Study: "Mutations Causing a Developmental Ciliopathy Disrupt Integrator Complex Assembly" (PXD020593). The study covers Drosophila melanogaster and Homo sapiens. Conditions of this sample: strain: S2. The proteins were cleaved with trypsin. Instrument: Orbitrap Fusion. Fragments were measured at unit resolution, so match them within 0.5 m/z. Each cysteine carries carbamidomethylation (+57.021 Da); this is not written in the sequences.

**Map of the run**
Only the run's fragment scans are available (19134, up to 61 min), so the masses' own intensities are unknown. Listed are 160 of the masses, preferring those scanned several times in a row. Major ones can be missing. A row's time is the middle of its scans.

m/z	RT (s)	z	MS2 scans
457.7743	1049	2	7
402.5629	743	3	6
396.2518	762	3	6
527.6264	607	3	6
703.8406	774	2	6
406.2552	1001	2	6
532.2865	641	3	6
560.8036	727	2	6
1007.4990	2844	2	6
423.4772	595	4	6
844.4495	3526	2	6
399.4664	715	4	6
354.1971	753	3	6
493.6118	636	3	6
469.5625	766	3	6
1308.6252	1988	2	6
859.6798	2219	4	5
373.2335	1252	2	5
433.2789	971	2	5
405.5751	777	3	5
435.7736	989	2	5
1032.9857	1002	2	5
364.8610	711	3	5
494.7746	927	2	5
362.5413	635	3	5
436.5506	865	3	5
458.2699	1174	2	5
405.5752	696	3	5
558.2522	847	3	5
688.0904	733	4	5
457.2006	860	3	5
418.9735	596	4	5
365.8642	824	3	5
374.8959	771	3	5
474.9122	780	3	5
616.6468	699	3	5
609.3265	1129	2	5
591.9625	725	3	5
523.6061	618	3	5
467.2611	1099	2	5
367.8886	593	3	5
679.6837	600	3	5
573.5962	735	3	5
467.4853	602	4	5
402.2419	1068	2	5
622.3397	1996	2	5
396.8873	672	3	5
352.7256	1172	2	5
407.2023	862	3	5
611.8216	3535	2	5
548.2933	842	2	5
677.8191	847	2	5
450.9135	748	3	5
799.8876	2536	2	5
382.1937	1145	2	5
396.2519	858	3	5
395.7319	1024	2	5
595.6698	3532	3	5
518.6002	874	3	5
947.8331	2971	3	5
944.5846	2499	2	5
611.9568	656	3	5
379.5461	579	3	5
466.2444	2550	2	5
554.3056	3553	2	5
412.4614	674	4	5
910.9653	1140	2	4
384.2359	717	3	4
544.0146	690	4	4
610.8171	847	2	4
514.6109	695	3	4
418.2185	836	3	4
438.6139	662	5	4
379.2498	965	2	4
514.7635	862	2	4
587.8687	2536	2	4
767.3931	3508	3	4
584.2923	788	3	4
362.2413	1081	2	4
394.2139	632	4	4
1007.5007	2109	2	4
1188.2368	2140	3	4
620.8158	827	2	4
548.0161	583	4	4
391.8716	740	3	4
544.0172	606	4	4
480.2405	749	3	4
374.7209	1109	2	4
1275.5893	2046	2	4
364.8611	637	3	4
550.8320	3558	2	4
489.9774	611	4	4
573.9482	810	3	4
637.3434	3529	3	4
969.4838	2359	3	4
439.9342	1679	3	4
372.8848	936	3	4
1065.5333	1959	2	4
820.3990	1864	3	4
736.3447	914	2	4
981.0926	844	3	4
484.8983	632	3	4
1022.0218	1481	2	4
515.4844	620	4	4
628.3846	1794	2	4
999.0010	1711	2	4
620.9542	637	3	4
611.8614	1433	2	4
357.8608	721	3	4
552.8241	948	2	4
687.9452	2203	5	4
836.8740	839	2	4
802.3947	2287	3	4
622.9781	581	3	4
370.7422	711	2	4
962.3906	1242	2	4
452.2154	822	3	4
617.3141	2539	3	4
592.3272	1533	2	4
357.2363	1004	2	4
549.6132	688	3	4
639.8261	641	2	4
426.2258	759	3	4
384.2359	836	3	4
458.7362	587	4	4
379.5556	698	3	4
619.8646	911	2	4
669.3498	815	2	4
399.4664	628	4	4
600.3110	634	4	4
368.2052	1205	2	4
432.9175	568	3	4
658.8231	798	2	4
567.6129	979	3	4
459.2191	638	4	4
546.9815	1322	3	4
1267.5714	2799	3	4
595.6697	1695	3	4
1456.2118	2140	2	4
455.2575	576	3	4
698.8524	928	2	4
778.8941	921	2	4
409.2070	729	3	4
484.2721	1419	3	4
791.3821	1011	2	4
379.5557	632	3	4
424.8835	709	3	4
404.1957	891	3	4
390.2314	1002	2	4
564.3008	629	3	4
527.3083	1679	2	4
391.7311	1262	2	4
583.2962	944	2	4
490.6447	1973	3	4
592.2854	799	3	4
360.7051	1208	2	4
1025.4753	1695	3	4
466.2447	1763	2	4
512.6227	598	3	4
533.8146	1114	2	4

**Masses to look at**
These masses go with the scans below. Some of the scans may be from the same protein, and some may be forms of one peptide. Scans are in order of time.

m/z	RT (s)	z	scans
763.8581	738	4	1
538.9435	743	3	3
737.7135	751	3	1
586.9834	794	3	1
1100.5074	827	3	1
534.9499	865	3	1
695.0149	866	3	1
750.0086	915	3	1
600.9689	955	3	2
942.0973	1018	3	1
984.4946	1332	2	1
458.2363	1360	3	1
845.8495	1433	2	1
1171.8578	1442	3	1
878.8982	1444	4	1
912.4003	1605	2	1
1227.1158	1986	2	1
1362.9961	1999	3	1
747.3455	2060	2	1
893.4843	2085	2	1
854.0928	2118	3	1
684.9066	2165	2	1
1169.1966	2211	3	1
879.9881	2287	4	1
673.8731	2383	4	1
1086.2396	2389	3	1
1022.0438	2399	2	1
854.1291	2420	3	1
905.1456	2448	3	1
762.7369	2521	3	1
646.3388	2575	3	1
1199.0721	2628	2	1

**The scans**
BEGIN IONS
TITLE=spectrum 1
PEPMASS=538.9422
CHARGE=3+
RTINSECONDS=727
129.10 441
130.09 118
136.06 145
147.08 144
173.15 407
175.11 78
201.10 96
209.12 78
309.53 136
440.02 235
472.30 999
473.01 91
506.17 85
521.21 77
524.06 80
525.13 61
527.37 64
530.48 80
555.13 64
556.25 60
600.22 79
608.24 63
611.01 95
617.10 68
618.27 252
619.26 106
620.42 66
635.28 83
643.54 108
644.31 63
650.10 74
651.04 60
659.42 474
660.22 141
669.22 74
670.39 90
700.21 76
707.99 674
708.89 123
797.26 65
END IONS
Explained peaks: 147.08 is y1, 521.21 is y5, 618.27 is y6, 309.53 is y6++, 611.01 is y13++, 659.42 is y14++, 440.02 is y14+++, 707.99 is y15++, 472.30 is y15+++, 201.10 is b2, 670.39 is b15++, 129.10 is y1-H2O, 600.22 is y6-H2O, 173.15 is a2, 619.26 is y6 isotope
Top candidate: SLPPGATMGGKPSASEK
Match confidence: highly likely, 90%
Protein: Proteasomal ubiquitin receptor ADRM1 homolog (Rpn13, Q7K2G1)

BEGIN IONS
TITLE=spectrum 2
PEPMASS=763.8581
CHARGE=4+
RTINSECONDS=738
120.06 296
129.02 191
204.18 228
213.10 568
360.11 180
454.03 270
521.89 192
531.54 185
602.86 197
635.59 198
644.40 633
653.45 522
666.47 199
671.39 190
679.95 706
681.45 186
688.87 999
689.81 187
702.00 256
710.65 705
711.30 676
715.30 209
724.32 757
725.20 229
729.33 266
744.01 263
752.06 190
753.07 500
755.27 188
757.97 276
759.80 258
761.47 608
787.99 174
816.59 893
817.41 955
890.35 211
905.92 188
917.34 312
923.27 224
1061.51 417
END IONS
Explained peaks: 204.18 is y2, 454.03 is y4, 729.33 is y7, 917.34 is y9, 1061.51 is y11, 531.54 is y11++, 602.86 is b13++, 653.45 is b14++, 688.87 is b15++, 724.32 is b16++, 753.07 is b17++, 923.27 is b20++, 129.02 is y1-H2O, 715.30 is b16-H2O++, 744.01 is b17-H2O++, 711.30 is y14++ or y7-H2O, 816.59 is y8 or b18++, 120.06 is F immonium
Top candidate: AALHNSGHGNTSGTAAGQPDFGSTSSSTHIGK
Match confidence: highly likely, 90%
Protein: Ell-associated factor Eaf (Eaf, Q7JRJ1)

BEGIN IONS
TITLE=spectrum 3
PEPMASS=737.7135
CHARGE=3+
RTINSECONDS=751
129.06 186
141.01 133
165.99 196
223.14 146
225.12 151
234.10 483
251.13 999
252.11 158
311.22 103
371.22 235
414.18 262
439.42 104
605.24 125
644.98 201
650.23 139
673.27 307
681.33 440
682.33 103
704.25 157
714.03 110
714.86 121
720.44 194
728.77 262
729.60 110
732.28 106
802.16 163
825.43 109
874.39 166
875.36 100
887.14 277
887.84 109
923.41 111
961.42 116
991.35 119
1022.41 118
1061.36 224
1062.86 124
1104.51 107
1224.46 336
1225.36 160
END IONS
Explained peaks: 605.24 is y6, 704.25 is y7, 874.39 is y9, 961.42 is y10, 644.98 is y13++, 673.27 is y14++, 887.14 is y19++, 1022.41 is y22++, 714.03 is y23+++, 311.22 is b4, 439.42 is b5, 923.41 is b11, 129.06 is y1-H2O, 887.84 is b20-H2O++, 141.01 is a2, 875.36 is y9 isotope
Top candidate: APAAKPATSAGPDDSGIVDASGKK
Match confidence: highly likely, 90%
Protein: STING ER exit protein (Steep1, Q9V412)

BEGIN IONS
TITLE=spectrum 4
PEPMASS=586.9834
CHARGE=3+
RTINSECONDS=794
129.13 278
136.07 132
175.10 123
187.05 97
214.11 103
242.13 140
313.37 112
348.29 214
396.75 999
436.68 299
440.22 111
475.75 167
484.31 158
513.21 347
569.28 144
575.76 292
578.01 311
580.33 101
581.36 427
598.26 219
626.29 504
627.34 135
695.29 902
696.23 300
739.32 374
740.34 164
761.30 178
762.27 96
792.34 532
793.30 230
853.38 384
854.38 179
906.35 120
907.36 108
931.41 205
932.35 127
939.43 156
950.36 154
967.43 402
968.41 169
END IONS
Explained peaks: 175.10 is y1, 440.22 is y3, 598.26 is y5, 695.29 is y6, 348.29 is y6++, 792.34 is y7, 396.75 is y7++, 906.35 is y8, 136.07 is b2++, 513.21 is b4, 626.29 is b5, 739.32 is b6, 853.38 is b7, 967.43 is b8, 484.31 is b8++, 129.13 is a1, 242.13 is a2, 475.75 is b8-NH3++ or b8-H2O++, 627.34 is b5 isotope, 696.23 is y6 isotope, 740.34 is b6 isotope, 793.30 is y7 isotope, 854.38 is b7 isotope, 968.41 is b8 isotope
Top candidate: RINELLNNPPSAHQR
Match confidence: almost certain, 99%
Protein: Proteasomal ubiquitin receptor ADRM1 homolog (Rpn13, Q7K2G1)

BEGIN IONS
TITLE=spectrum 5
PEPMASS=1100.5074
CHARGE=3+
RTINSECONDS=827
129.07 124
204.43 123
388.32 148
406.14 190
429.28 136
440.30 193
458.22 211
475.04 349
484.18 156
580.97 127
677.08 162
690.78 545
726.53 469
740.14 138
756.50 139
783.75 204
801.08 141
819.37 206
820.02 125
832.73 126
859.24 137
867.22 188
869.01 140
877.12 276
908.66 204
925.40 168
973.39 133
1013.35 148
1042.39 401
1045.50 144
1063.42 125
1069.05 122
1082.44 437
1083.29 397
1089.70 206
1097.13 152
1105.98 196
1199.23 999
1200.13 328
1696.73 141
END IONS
Explained peaks: 406.14 is y4, 690.78 is y14++, 726.53 is y15++, 783.75 is y16++, 819.37 is y17++, 877.12 is y18++, 1013.35 is y21++, 1105.98 is y24++, 1199.23 is y26++, 832.73 is y27+++, 475.04 is b5, 867.22 is b19++, 129.07 is y1-H2O, 1097.13 is y24-H2O++, 458.22 is b5-NH3, 1042.39 is y22++ or y33+++
Top candidate: SSSNVNSQVGEGAGSSVDADAPGKNSTTSTTTASK
Match confidence: highly likely, 90%
Protein: a variant or close relative of Proteasomal ubiquitin receptor ADRM1 homolog (Rpn13, Q7K2G1)

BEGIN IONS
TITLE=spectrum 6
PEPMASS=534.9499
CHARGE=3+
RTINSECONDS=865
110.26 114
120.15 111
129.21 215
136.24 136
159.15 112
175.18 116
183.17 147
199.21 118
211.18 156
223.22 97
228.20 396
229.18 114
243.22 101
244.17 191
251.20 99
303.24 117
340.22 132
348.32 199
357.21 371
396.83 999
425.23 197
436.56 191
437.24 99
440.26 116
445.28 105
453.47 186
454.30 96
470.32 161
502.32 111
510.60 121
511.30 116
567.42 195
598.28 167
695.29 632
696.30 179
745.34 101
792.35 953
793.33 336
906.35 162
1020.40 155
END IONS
Relative to scan 4, the neutral mass is about 156.10 Da lighter. The peaks in common include scan 4's y1, y3, y5, y6, y6++, y7, y7++ and y8. Moved by the same mass: scan 4's b4 to 357.21 (b3 here), b5 to 470.32 (b4 here).
Explained peaks: 175.18 is y1, 303.24 is y2, 440.26 is y3, 511.30 is y4, 598.28 is y5, 695.29 is y6, 348.32 is y6++, 792.35 is y7, 396.83 is y7++, 906.35 is y8, 1020.40 is y9, 510.60 is y9++, 567.42 is y10++, 745.34 is y13++, 228.20 is b2, 357.21 is b3, 470.32 is b4, 110.26 is H immonium, 696.30 is y6 isotope, 793.33 is y7 isotope
Top candidate: INELLNNPPSAHQR
Match confidence: almost certain, 99%
Protein: Proteasomal ubiquitin receptor ADRM1 homolog (Rpn13, Q7K2G1)

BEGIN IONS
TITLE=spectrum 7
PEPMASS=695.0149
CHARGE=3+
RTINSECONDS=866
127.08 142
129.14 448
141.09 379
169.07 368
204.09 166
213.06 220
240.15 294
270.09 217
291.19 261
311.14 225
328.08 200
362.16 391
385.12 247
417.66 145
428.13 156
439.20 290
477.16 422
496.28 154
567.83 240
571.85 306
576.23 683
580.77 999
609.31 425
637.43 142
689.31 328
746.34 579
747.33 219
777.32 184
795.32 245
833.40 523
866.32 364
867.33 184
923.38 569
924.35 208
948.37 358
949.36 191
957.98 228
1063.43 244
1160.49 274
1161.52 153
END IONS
Compared with scan 3, the neutral mass is about 128.10 Da lighter. Recurring here: scan 3's b4, b5 and b11. Shifted by that mass, divided by the ion's charge: scan 3's y6 to 477.16 (y5 here), y7 to 576.23 (y6 here), y9 to 746.34 (y8 here), y10 to 833.40 (y9 here), y13++ to 580.77 (y12++ here).
Explained peaks: 204.09 is y2, 291.19 is y3, 362.16 is y4, 477.16 is y5, 576.23 is y6, 689.31 is y7, 746.34 is y8, 833.40 is y9, 948.37 is y10, 1063.43 is y11, 1160.49 is y12, 580.77 is y12++, 609.31 is y13++, 957.98 is y21++, 169.07 is b2, 240.15 is b3, 311.14 is b4, 439.20 is b5, 866.32 is b10, 923.38 is b11, 129.14 is y1-H2O, 571.85 is y12-H2O++, 777.32 is b9-H2O, 141.09 is a2, 747.33 is y8 isotope, 867.33 is b10 isotope, 924.35 is b11 isotope, 949.36 is y10 isotope, 1161.52 is y12 isotope
Top candidate: APAAKPATSAGPDDSGIVDASGK
Match confidence: almost certain, 99%
Protein: STING ER exit protein (Steep1, Q9V412)

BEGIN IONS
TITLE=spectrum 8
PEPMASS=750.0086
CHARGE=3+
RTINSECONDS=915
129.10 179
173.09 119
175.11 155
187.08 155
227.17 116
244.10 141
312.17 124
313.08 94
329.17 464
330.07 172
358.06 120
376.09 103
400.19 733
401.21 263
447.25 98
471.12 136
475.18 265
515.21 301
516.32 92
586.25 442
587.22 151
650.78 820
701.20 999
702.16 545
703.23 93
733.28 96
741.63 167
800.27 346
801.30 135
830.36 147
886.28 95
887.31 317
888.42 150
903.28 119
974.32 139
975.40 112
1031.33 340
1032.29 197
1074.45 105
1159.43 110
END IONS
Explained peaks: 329.17 is y3, 400.19 is y4, 515.21 is y5, 586.25 is y6, 701.20 is y7, 800.27 is y8, 974.32 is y10, 1031.33 is y11, 1159.43 is y13, 830.36 is y18++, 376.09 is b4, 475.18 is b5, 903.28 is b9, 312.17 is y3-NH3, 244.10 is b3-H2O, 358.06 is b4-H2O, 886.28 is b9-NH3, 447.25 is a5, 175.11 is y1 or b2, 887.31 is y9 or y19++, 401.21 is y4 isotope, 516.32 is y5 isotope, 587.22 is y6 isotope, 702.16 is y7 isotope, 801.30 is y8 isotope, 1032.29 is y11 isotope
Top candidate: SSSNVNSQVGEGAGSSVDADAPGR
Match confidence: almost certain, 99%
Protein: Proteasomal ubiquitin receptor ADRM1 homolog (Rpn13, Q7K2G1)

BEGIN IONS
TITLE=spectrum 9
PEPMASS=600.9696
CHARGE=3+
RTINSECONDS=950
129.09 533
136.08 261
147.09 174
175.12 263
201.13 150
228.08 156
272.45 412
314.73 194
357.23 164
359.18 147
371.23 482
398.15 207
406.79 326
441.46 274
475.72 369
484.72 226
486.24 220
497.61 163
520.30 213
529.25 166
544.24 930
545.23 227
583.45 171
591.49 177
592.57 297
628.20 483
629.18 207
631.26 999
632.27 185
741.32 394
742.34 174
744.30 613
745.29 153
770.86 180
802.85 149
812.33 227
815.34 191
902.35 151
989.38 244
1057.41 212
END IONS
Explained peaks: 175.12 is y1, 544.24 is y5, 631.26 is y6, 744.30 is y7, 815.34 is y8, 902.35 is y9, 989.38 is y10, 628.20 is b6, 314.73 is b6++, 741.32 is b7, 371.23 is b7++, 812.33 is b8, 406.79 is b8++, 1057.41 is b11, 529.25 is b11++, 359.18 is y3-NH3, 484.72 is b10-H2O++, 520.30 is b11-H2O++, 486.24 is y10-H2O++ or a5, 545.23 is y5 isotope, 632.27 is y6 isotope, 742.34 is b7 isotope, 745.29 is y7 isotope
Top candidate: DRGNANLASSALSPASNR
Match confidence: almost certain, 99%
Protein: FI16743p1 (Dmel\CG8490, A1Z8X0)

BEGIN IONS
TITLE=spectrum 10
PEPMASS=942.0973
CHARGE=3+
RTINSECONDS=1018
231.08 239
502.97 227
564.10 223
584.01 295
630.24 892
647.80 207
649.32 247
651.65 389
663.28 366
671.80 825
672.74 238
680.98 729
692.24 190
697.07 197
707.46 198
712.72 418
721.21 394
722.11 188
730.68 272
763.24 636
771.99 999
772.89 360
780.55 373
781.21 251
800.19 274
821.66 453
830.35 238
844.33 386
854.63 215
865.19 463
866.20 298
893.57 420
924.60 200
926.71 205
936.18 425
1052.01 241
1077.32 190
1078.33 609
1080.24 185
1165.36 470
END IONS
Explained peaks: nothing assigned
Top candidate: unassigned

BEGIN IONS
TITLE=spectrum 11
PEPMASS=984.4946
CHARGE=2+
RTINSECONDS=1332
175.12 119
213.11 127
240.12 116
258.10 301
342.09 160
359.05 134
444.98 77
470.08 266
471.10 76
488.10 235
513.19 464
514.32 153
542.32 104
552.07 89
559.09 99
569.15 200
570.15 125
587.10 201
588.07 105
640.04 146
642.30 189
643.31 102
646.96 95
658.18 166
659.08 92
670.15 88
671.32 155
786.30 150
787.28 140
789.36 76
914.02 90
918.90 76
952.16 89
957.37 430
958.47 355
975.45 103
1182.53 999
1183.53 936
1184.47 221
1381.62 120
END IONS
Explained peaks: 175.12 is y1, 513.19 is y4, 642.30 is y5, 789.36 is y6, 957.37 is y8, 1182.53 is y10, 1381.62 is y12, 488.10 is b4, 587.10 is b5, 658.18 is b6, 786.30 is b7, 646.96 is y11-H2O++, 213.11 is b2-H2O, 342.09 is b3-H2O, 470.08 is b4-H2O, 569.15 is b5-H2O, 559.09 is a5, 975.45 is parent-H2O++, 514.32 is y4 isotope, 643.31 is y5 isotope, 659.08 is b6 isotope, 1183.53 is y10 isotope
Top candidate: ETEQVAQPQPAFEPQLR
Match confidence: almost certain, 99%
Protein: Telomere-associated protein RIF1 (Rif1, Q9XZ34)

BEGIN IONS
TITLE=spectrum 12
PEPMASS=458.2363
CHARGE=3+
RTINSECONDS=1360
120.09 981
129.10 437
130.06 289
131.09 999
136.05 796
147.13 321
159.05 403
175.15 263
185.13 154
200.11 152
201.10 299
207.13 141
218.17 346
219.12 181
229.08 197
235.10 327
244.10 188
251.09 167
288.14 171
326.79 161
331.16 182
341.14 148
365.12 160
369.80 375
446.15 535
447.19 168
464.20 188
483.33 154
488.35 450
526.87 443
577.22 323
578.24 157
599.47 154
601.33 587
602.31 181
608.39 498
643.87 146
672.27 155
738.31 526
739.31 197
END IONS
Explained peaks: 147.13 is y1, 218.17 is y2, 331.16 is y3, 446.15 is y4, 577.22 is y5, 159.05 is b3++, 129.10 is y1-H2O, 200.11 is y2-H2O, 201.10 is y2-NH3, 464.20 is b4 or b8++, 120.09 is F immonium
Top candidate: KTSFANFMDIAK
Match confidence: almost certain, 99%
Protein: Eukaryotic translation initiation factor 2 subunit 2 (eIF2beta, P41375)

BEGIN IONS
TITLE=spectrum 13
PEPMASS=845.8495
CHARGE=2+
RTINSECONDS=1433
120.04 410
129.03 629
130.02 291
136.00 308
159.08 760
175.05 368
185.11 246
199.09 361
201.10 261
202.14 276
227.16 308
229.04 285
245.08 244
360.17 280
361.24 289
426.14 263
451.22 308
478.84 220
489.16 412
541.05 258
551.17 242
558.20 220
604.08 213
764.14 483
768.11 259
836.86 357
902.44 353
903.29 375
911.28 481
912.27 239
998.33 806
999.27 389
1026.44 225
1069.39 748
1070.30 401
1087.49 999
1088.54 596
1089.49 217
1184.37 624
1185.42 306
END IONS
Explained peaks: 175.05 is y1, 361.24 is y2, 489.16 is y3, 764.14 is y5, 911.28 is y6, 998.33 is y7, 1069.39 is y8, 1184.37 is y9, 360.17 is b4, 1087.49 is b10, 245.08 is a3, 604.08 is b6-H2O or y4, 836.86 is parent-H2O++, 120.04 is F immonium, 912.27 is y6 isotope, 999.27 is y7 isotope, 1070.30 is y8 isotope, 1088.54 is b10 isotope, 1185.42 is y9 isotope
Top candidate: ASNSFDASFCDQWR
Match confidence: almost certain, 99%
Protein: Telomere-associated protein RIF1 (Rif1, Q9XZ34)

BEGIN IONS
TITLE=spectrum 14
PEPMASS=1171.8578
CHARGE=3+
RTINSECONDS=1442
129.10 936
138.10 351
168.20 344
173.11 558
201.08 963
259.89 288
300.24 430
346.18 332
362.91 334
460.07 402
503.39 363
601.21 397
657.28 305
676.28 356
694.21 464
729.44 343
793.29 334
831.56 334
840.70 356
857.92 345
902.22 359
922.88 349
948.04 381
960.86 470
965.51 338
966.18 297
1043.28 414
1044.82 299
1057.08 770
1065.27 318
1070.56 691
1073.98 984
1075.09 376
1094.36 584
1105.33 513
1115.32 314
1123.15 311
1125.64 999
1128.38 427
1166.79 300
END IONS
Explained peaks: 694.21 is y5, 729.44 is y11++, 922.88 is y14++, 1125.64 is y17++, 201.08 is b2, 300.24 is b3, 460.07 is b4, 129.10 is y1-H2O, 676.28 is y5-H2O, 173.11 is a2
Top candidate: SIVCSDTKDQEEYNEEKPLNIYYCLCNK at M+1
Match confidence: about even, 60%
Also possible: SIVCSDTKDQEEYN(deam)EEKPLNIYYCLCNK (less likely, 20%); another sequence or form (less likely, 20%)
Protein: STING ER exit protein (Steep1, Q9V412)

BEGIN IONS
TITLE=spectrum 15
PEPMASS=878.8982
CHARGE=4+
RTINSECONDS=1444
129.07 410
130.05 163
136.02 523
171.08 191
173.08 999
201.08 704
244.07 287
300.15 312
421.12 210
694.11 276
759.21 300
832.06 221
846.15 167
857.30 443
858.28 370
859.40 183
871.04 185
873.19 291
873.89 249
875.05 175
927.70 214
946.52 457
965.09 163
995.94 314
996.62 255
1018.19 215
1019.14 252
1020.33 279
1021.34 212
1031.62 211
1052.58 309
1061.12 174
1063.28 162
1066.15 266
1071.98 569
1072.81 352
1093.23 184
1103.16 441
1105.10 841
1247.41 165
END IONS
Explained peaks: 421.12 is y3, 694.11 is y5, 857.30 is y6, 1020.33 is y7, 1247.41 is y9, 1061.12 is y16++, 1071.98 is y25+++, 1105.10 is y26+++, 201.08 is b2, 300.15 is b3, 832.06 is b21+++, 1031.62 is b25+++, 129.07 is y1-H2O, 244.07 is y2-NH3, 173.08 is a2, 136.02 is Y immonium, 1021.34 is y7 isotope
Top candidate: SIVCSDTKDQEEYNEEKPLNIYYCLCNK
Match confidence: highly likely, 90%
Protein: STING ER exit protein (Steep1, Q9V412)

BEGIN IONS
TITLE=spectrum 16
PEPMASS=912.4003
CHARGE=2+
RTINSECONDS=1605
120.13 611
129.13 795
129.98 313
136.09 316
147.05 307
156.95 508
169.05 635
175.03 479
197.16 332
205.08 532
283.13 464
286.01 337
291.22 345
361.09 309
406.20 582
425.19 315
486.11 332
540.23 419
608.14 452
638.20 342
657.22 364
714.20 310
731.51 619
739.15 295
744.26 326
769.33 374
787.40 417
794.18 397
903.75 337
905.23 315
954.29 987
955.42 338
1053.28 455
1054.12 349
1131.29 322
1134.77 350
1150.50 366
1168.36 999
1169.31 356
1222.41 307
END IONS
Explained peaks: 147.05 is y1, 291.22 is y3, 406.20 is y4, 608.14 is y6, 794.18 is y7, 954.29 is y8, 1053.28 is y9, 1168.36 is y10, 739.15 is y13++, 638.20 is b7-H2O, 205.08 is a2, 903.75 is parent-H2O++, 955.42 is y8 isotope, 1054.12 is y9 isotope, 1169.31 is y10 isotope
Top candidate: TMGGPVLDVCWSDDGSK
Match confidence: almost certain, 99%
Protein: Protein Rae1 (Rae1, Q9W2E7)

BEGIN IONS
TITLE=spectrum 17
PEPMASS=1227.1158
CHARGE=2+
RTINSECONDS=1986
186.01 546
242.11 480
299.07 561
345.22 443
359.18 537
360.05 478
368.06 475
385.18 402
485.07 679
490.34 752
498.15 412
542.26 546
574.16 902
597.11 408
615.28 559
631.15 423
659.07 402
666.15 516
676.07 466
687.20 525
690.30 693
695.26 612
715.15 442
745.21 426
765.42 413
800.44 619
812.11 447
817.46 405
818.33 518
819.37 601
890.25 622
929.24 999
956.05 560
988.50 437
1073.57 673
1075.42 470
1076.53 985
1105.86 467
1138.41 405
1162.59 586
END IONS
Explained peaks: 359.18 is y3, 490.34 is y4, 690.30 is y6, 818.33 is y7, 1075.42 is y10, 1162.59 is y11, 695.26 is y13++, 765.42 is b8
Top candidate: GYDSTGIAIDALNSGEAQSIMLVK
Match confidence: highly likely, 90%
Protein: glutamine--fructose-6-phosphate transaminase (isomerizing) (Gfat2, Q9VAW3)

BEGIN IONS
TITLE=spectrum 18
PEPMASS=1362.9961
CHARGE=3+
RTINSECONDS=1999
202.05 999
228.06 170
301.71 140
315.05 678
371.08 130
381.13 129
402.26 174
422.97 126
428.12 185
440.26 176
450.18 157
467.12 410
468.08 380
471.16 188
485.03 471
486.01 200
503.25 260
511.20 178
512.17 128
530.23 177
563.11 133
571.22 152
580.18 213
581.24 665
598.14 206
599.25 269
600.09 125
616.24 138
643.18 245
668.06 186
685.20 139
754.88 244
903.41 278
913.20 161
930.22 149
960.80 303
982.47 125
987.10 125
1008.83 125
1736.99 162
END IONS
Explained peaks: 530.23 is y4, 643.18 is y5, 903.41 is y7, 202.05 is b2, 315.05 is b3, 402.26 is b4, 503.25 is b5, 616.24 is b6, 485.03 is b5-H2O, 598.14 is b6-H2O, 599.25 is b6-NH3, 685.20 is b7-H2O, 486.01 is b5-H2O isotope, 600.09 is b6-NH3 isotope
Top candidate: SNLSTISSGTPAIVQQNQEVHSEEDTSPMDIFLNQIR at M+1
Match confidence: about even, 60%
Also possible: another sequence or form (about even, 40%)
Protein: LD02427p (CG5727, Q8MRD8), if the peptide is right

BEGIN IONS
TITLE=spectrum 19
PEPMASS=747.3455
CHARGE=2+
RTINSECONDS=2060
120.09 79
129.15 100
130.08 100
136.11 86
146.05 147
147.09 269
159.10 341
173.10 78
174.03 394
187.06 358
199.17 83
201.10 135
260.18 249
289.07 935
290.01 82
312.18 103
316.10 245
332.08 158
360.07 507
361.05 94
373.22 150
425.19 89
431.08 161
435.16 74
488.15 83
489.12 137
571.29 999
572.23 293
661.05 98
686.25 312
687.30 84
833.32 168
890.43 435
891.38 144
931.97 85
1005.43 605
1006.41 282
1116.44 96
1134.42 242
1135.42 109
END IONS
Explained peaks: 147.09 is y1, 260.18 is y2, 373.22 is y3, 571.29 is y5, 686.25 is y6, 833.32 is y7, 890.43 is y8, 1005.43 is y9, 1134.42 is y10, 174.03 is b1, 289.07 is b2, 360.07 is b3, 489.12 is b4, 129.15 is y1-H2O, 130.08 is y1-NH3, 1116.44 is y10-H2O, 146.05 is a1, 332.08 is a3, 661.05 is b6 or y12++, 120.09 is F immonium, 361.05 is b3 isotope, 572.23 is y5 isotope, 687.30 is y6 isotope, 891.38 is y8 isotope, 1006.41 is y9 isotope, 1135.42 is y10 isotope
Top candidate: (ac)-MDAEDGFDPTLLK
Match confidence: almost certain, 99%
Protein: Eukaryotic translation initiation factor 2 subunit 2 (eIF2beta, P41375)

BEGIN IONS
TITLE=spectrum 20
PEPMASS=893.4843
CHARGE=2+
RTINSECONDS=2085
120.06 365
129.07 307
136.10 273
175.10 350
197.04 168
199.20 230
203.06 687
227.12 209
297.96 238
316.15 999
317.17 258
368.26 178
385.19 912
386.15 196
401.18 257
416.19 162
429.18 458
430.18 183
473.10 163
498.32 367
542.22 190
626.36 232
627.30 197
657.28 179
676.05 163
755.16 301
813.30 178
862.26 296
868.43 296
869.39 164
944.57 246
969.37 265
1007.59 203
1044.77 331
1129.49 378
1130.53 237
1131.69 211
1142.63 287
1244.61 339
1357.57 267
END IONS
Explained peaks: 175.10 is y1, 385.19 is y3, 498.32 is y4, 626.36 is y5, 868.43 is y7, 969.37 is y8, 1129.49 is y9, 1244.61 is y10, 1357.57 is y11, 203.06 is b2, 316.15 is b3, 429.18 is b4, 542.22 is b5, 657.28 is b6, 368.26 is y3-NH3, 297.96 is b3-H2O, 1142.63 is b10-H2O, 401.18 is a4, 386.15 is y3 isotope, 430.18 is b4 isotope, 869.39 is y7 isotope, 1130.53 is y9 isotope
Top candidate: MALILDCTLEQLPLR
Match confidence: almost certain, 99%
Protein: STING ER exit protein (Steep1, Q9V412)

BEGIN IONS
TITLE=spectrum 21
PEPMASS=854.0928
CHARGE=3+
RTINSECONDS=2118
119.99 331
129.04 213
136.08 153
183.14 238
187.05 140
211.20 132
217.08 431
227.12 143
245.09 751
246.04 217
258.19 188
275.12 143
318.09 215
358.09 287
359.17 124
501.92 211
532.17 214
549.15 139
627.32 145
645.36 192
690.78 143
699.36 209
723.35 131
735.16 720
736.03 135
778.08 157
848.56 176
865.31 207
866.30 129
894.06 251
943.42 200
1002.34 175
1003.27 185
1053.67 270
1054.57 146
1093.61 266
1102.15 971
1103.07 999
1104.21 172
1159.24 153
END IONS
Explained peaks: 275.12 is y2, 865.31 is y7, 1002.34 is y8, 723.35 is y12++, 894.06 is y15++, 943.42 is y16++, 1053.67 is y18++, 1102.15 is y19++, 735.16 is y19+++, 245.09 is b2, 358.09 is b3, 848.56 is b15++, 129.04 is y1-H2O, 217.08 is a2, 501.92 is y8++ or b9++, 119.99 is F immonium, 136.08 is Y immonium, 866.30 is y7 isotope
Top candidate: FPLPGYVDIINDITHSETCIQK
Match confidence: almost certain, 99%
Protein: Lethal (3) 80Fj, isoform A (l(3)80Fj, Q7PLL6)

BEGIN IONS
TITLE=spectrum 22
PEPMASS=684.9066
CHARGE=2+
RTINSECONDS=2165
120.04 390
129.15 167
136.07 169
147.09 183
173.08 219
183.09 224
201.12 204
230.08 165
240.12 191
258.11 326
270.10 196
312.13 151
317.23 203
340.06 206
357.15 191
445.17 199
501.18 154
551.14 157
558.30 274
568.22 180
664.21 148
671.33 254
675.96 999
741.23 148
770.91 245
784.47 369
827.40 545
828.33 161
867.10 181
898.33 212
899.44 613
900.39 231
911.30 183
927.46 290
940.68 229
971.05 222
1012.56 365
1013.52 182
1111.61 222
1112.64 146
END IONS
Explained peaks: 147.09 is y1, 317.23 is y3, 445.17 is y4, 558.30 is y5, 671.33 is y6, 784.47 is y7, 899.44 is y8, 1012.56 is y9, 1111.61 is y10, 258.11 is b2, 357.15 is b3, 240.12 is b2-H2O, 340.06 is b3-NH3, 568.22 is b5-NH3, 230.08 is a2, 675.96 is parent-H2O++, 900.39 is y8 isotope, 1013.52 is y9 isotope, 1112.64 is y10 isotope
Top candidate: QEVLDLLLQGLK
Match confidence: almost certain, 99%
Protein: glutamine--fructose-6-phosphate transaminase (isomerizing) (Gfat2, Q9VAW3)

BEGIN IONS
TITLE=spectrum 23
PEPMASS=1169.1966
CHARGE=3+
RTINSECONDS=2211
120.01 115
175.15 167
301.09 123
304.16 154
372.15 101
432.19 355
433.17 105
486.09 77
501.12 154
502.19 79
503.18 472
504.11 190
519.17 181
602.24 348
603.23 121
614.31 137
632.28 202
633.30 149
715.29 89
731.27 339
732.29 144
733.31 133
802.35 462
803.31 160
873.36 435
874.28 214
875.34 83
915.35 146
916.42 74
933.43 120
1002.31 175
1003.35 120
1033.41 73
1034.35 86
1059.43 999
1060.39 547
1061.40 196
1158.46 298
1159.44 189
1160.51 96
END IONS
Explained peaks: 175.15 is y1, 304.16 is y2, 432.19 is y3, 503.18 is y4, 602.24 is y5, 731.27 is y6, 802.35 is y7, 873.36 is y8, 1002.31 is y9, 1059.43 is y10, 1158.46 is y11, 301.09 is b4, 372.15 is b5, 519.17 is b6, 632.28 is b7, 933.43 is b10, 1034.35 is b11, 486.09 is y4-NH3, 501.12 is b6-H2O, 614.31 is b7-H2O, 715.29 is b8-H2O, 915.35 is b10-H2O, 120.01 is F immonium, 433.17 is y3 isotope, 504.11 is y4 isotope, 603.23 is y5 isotope, 732.29 is y6 isotope, 803.31 is y7 isotope, 874.28 is y8 isotope, 916.42 is b10-H2O isotope, 1003.35 is y9 isotope, 1060.39 is y10 isotope, 1159.44 is y11 isotope
Top candidate: ATGAAFITSLTNMDGEESFDASMVGEAAEVAQER
Match confidence: almost certain, 99%
Protein: T-complex protein 1 subunit alpha (CCT1, P12613)

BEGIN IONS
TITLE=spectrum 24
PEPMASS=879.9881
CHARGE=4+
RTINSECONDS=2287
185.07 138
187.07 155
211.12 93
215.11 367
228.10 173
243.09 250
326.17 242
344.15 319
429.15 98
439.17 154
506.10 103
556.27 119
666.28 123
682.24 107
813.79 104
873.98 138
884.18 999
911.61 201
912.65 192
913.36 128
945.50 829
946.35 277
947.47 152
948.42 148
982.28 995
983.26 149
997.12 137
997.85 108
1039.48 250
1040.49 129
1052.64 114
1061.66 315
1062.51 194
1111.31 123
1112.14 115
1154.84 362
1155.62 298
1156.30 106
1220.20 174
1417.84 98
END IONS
Explained peaks: 1039.48 is y11, 873.98 is y16++, 997.12 is y18++, 1061.66 is y19++, 1111.31 is y20++, 1154.84 is y21++, 1220.20 is y22++, 813.79 is y22+++, 884.18 is y24+++, 945.50 is y26+++, 243.09 is b2, 344.15 is b3, 556.27 is b5, 326.17 is b3-H2O, 439.17 is b4-H2O, 666.28 is b6-H2O, 215.11 is a2, 429.15 is a4, 1052.64 is y19-H2O++ or y29-H2O+++, 1040.49 is y11 isotope
Top candidate: LETLVQPSPLMSVEVFQQHWKPLLAAAVSGLK
Match confidence: highly likely, 90%
Protein: Telomere-associated protein RIF1 (Rif1, Q9XZ34)

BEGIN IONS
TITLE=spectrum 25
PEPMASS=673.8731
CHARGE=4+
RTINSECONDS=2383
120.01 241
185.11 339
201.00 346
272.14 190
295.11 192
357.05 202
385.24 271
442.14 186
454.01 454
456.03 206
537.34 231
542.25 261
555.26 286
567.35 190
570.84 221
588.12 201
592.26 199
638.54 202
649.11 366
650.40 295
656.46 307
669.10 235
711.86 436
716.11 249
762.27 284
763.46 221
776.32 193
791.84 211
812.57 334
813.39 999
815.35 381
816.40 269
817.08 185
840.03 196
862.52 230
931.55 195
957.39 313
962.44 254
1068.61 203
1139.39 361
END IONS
Explained peaks: 442.14 is y4, 555.26 is y5, 1068.61 is y10, 1139.39 is y11, 711.86 is y14++, 776.32 is y15++, 815.35 is b7, 957.39 is b9, 813.39 is b16++, 537.34 is y5-H2O
Top candidate: KIQDCAVAALAEALVALDVSVIHSAK
Match confidence: highly likely, 90%
Protein: Telomere-associated protein RIF1 (Rif1, Q9XZ34)

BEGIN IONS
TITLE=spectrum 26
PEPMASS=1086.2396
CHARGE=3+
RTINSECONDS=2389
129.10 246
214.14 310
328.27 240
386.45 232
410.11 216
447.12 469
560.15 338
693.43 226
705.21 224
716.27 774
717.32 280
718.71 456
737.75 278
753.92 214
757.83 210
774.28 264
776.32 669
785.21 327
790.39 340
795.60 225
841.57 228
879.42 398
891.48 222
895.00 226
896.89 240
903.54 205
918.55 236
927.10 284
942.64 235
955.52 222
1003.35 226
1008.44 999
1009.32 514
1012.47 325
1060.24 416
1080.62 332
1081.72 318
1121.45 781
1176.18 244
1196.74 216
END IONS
Explained peaks: 447.12 is y5, 560.15 is y6, 716.27 is y8, 879.42 is y9, 1008.44 is y10, 1121.45 is y11, 718.71 is b15++, 776.32 is b16++, 891.48 is b18++, 955.52 is b19++, 1012.47 is b20++, 1003.35 is b20-NH3++ or b20-H2O++, 717.32 is y8 isotope, 1009.32 is y10 isotope
Top candidate: SGFSPLHLAAQGGNVDMVQLLLEYGVISAAAK
Match confidence: highly likely, 90%
Protein: Ankyrin (Ank, Q24241)

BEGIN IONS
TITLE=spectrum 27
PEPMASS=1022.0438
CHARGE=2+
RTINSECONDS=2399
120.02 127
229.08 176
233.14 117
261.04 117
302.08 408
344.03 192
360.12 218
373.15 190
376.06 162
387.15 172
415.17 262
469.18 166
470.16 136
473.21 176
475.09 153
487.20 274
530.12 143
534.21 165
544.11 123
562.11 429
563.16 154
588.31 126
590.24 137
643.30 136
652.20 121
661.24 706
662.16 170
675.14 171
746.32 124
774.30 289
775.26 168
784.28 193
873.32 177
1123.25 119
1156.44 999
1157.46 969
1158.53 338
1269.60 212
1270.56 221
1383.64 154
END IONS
Explained peaks: 373.15 is y3, 487.20 is y4, 873.32 is y7, 530.12 is y9++, 1156.44 is y10, 1269.60 is y11, 302.08 is b3, 415.17 is b4, 562.11 is b5, 661.24 is b6, 774.30 is b7, 469.18 is y4-H2O, 544.11 is b5-H2O, 643.30 is b6-H2O, 387.15 is a4, 534.21 is a5, 746.32 is a7, 120.02 is F immonium, 563.16 is b5 isotope, 662.16 is b6 isotope, 775.26 is b7 isotope
Top candidate: ADDLFVIIPSVWSLNPEK
Match confidence: almost certain, 99%
Protein: Telomere-associated protein RIF1 (Rif1, Q9XZ34)

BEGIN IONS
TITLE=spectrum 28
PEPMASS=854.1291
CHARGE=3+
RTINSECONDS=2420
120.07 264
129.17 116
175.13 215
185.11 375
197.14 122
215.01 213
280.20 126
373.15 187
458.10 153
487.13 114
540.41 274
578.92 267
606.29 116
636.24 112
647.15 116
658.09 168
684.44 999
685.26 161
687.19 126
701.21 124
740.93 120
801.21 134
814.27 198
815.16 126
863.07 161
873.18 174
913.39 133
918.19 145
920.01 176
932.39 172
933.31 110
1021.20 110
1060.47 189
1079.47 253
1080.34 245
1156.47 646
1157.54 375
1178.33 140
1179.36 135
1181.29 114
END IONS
Compared with scan 27, the neutral mass is about 517.29 Da heavier. Shared peaks include scan 27's y3, y4 and y10. Shifted by that mass: that scan's b4 to 932.39 (b8 here), b5 to 1079.47 (b9 here).
Explained peaks: 373.15 is y3, 487.13 is y4, 687.19 is y6, 1156.47 is y10, 578.92 is y10++, 932.39 is b8, 1079.47 is b9, 540.41 is b9++, 920.01 is y16-H2O++, 801.21 is b7-H2O, 215.01 is a2, 120.07 is F immonium, 933.31 is b8 isotope, 1157.54 is y10 isotope
Top candidate: ELFKADDLFVIIPSVWSLNPEK
Match confidence: highly likely, 90%
Protein: Telomere-associated protein RIF1 (Rif1, Q9XZ34)

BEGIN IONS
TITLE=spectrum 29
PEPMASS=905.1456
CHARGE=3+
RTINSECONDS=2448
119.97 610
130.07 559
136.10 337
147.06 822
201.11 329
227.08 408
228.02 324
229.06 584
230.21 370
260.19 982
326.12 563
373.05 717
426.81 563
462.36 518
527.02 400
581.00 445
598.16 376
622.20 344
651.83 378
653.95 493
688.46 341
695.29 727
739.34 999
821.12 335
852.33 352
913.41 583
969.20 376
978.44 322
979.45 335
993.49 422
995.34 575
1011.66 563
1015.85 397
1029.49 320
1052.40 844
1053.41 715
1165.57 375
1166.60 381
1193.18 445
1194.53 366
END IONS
Explained peaks: 147.06 is y1, 260.19 is y2, 373.05 is y3, 913.41 is y8, 739.34 is b6, 852.33 is b7, 426.81 is b7++, 462.36 is b8++, 1052.40 is b9, 527.02 is b9++, 1165.57 is b10, 119.97 is F immonium, 1053.41 is b9 isotope
Top candidate: HLLDFLLAELGTSGSMDGNQQLIIK
Match confidence: highly likely, 90%
Protein: Eukaryotic translation initiation factor 2 subunit 2 (eIF2beta, P41375)

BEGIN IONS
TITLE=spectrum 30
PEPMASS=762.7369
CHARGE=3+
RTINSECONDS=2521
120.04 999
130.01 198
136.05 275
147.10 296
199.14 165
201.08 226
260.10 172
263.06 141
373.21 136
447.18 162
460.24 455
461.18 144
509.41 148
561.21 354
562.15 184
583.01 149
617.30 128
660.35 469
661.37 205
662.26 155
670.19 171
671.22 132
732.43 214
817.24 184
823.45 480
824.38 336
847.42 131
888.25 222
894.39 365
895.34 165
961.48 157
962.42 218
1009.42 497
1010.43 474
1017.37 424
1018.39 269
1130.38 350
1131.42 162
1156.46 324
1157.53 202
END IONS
Explained peaks: 147.10 is y1, 260.10 is y2, 373.21 is y3, 460.24 is y4, 561.21 is y5, 660.35 is y6, 823.45 is y7, 894.39 is y8, 1009.42 is y9, 1156.46 is y10, 670.19 is b6, 817.24 is b7, 888.25 is b8, 1017.37 is b9, 509.41 is b9++, 1130.38 is b10, 732.43 is b13++, 130.01 is y1-NH3, 120.04 is F immonium, 136.05 is Y immonium, 461.18 is y4 isotope, 661.37 is y6 isotope, 895.34 is y8 isotope, 1018.39 is b9 isotope, 1131.42 is b10 isotope, 1157.53 is y10 isotope
Top candidate: SKDEPLFAELFDAYVTSLIK
Match confidence: almost certain, 99%
Protein: Telomere-associated protein RIF1 (Rif1, Q9XZ34)

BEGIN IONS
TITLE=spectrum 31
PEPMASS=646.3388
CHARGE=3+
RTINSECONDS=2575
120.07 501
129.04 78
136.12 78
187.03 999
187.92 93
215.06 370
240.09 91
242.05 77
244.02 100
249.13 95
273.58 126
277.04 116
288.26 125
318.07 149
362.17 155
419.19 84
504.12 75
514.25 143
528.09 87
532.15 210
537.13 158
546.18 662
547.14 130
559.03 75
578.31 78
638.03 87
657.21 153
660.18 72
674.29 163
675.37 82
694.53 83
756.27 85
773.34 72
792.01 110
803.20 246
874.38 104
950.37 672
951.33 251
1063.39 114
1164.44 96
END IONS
Explained peaks: 546.18 is y5, 273.58 is y5++, 674.29 is y6, 803.20 is y7, 950.37 is y8, 1063.39 is y9, 1164.44 is y10, 215.06 is b2, 419.19 is b4, 773.34 is b7, 874.38 is b8, 129.04 is y1-H2O, 657.21 is y6-NH3, 514.25 is b5-H2O, 756.27 is b7-NH3, 187.03 is a2, 504.12 is a5, 362.17 is y3 or b3, 532.15 is b5 or y9++, 120.07 is F immonium, 547.14 is y5 isotope, 675.37 is y6 isotope, 951.33 is y8 isotope
Top candidate: DVFGLLQTIFEQPSSQK
Match confidence: almost certain, 99%
Protein: Telomere-associated protein RIF1 (Rif1, Q9XZ34)

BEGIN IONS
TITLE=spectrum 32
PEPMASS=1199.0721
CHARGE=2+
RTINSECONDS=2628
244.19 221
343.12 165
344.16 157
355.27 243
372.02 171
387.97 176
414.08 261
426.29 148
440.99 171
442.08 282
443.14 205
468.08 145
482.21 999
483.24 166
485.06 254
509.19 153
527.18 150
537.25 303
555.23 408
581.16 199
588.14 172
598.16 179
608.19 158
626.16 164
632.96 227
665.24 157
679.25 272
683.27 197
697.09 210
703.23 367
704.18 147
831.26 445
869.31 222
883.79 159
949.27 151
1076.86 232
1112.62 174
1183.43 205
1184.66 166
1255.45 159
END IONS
Explained peaks: 665.24 is y5, 949.27 is y8, 1183.43 is y10, 387.97 is b3, 588.14 is b5, 831.26 is b7
Top candidate: (pyro)-QFELSNEAVAAAFSGNLEDFVR
Match confidence: highly likely, 90%
Protein: Proteasomal ubiquitin receptor ADRM1 homolog (Rpn13, Q7K2G1)

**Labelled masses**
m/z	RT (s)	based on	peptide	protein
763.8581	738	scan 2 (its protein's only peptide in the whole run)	AALHNSGHGNTSGTAAGQPDFGSTSSSTHIGK	Eaf (rests on one peptide)
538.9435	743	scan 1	SLPPGATMGGKPSASEK	Rpn13
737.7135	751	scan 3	APAAKPATSAGPDDSGIVDASGKK	Steep1
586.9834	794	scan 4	RINELLNNPPSAHQR	Rpn13
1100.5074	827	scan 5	SSSNVNSQVGEGAGSSVDADAPGKNSTTSTTTASK	a variant or close relative of Rpn13
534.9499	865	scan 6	INELLNNPPSAHQR	Rpn13
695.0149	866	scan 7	APAAKPATSAGPDDSGIVDASGK	Steep1
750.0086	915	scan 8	SSSNVNSQVGEGAGSSVDADAPGR	Rpn13
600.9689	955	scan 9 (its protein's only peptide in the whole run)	DRGNANLASSALSPASNR	FI16743p1 (A1Z8X0) (rests on one peptide)
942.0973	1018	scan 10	unassigned	-
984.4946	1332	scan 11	ETEQVAQPQPAFEPQLR	Rif1
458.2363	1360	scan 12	KTSFANFMDIAK	eIF2beta
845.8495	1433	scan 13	ASNSFDASFCDQWR	Rif1
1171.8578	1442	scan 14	SIVCSDTKDQEEYNEEKPLNIYYCLCNK at M+1 (uncertain)	Steep1
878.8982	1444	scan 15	SIVCSDTKDQEEYNEEKPLNIYYCLCNK	Steep1
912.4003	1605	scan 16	TMGGPVLDVCWSDDGSK	Rae1
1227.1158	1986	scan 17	GYDSTGIAIDALNSGEAQSIMLVK	Gfat2
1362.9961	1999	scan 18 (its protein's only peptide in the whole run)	SNLSTISSGTPAIVQQNQEVHSEEDTSPMDIFLNQIR at M+1 (uncertain)	LD02427p (Q8MRD8), if the peptide is right (rests on one peptide)
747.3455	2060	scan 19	(ac)-MDAEDGFDPTLLK	eIF2beta
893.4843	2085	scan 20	MALILDCTLEQLPLR	Steep1
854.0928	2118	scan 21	FPLPGYVDIINDITHSETCIQK	l(3)80Fj
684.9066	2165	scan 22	QEVLDLLLQGLK	Gfat2
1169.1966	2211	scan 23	ATGAAFITSLTNMDGEESFDASMVGEAAEVAQER	CCT1
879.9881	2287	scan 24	LETLVQPSPLMSVEVFQQHWKPLLAAAVSGLK	Rif1
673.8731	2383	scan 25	KIQDCAVAALAEALVALDVSVIHSAK	Rif1
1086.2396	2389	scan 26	SGFSPLHLAAQGGNVDMVQLLLEYGVISAAAK	Ank
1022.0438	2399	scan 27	ADDLFVIIPSVWSLNPEK	Rif1
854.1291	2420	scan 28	ELFKADDLFVIIPSVWSLNPEK	Rif1
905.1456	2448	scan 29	HLLDFLLAELGTSGSMDGNQQLIIK	eIF2beta
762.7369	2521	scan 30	SKDEPLFAELFDAYVTSLIK	Rif1
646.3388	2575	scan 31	DVFGLLQTIFEQPSSQK	Rif1
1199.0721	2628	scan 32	(pyro)-QFELSNEAVAAAFSGNLEDFVR	Rpn13

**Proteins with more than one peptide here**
- Scans 1, 4, 5, 6, 8 and 32: 6 peptides of Proteasomal ubiquitin receptor ADRM1 homolog (Rpn13, Q7K2G1) or of its close relatives.
- Scans 3, 7, 14, 15 and 20: 4 peptides of STING ER exit protein (Steep1, Q9V412). These scans cover residues 8-50 and 143-166 of its 247 residues.
- Scans 11, 13, 24, 25, 27, 28, 30 and 31: 8 peptides of Telomere-associated protein RIF1 (Rif1, Q9XZ34). These scans cover residues 76-101, 295-326, 524-537, 566-585, 597-613, 687-708 and 830-846 of its 1416 residues.
- Scans 12, 19 and 29: 3 peptides of Eukaryotic translation initiation factor 2 subunit 2 (eIF2beta, P41375). These scans cover residues 1-13, 195-206 and 214-238 of its 312 residues.
- Scans 17 and 22: 2 peptides of glutamine--fructose-6-phosphate transaminase (isomerizing) (Gfat2, Q9VAW3). These scans cover residues 17-28 and 34-57 of its 683 residues.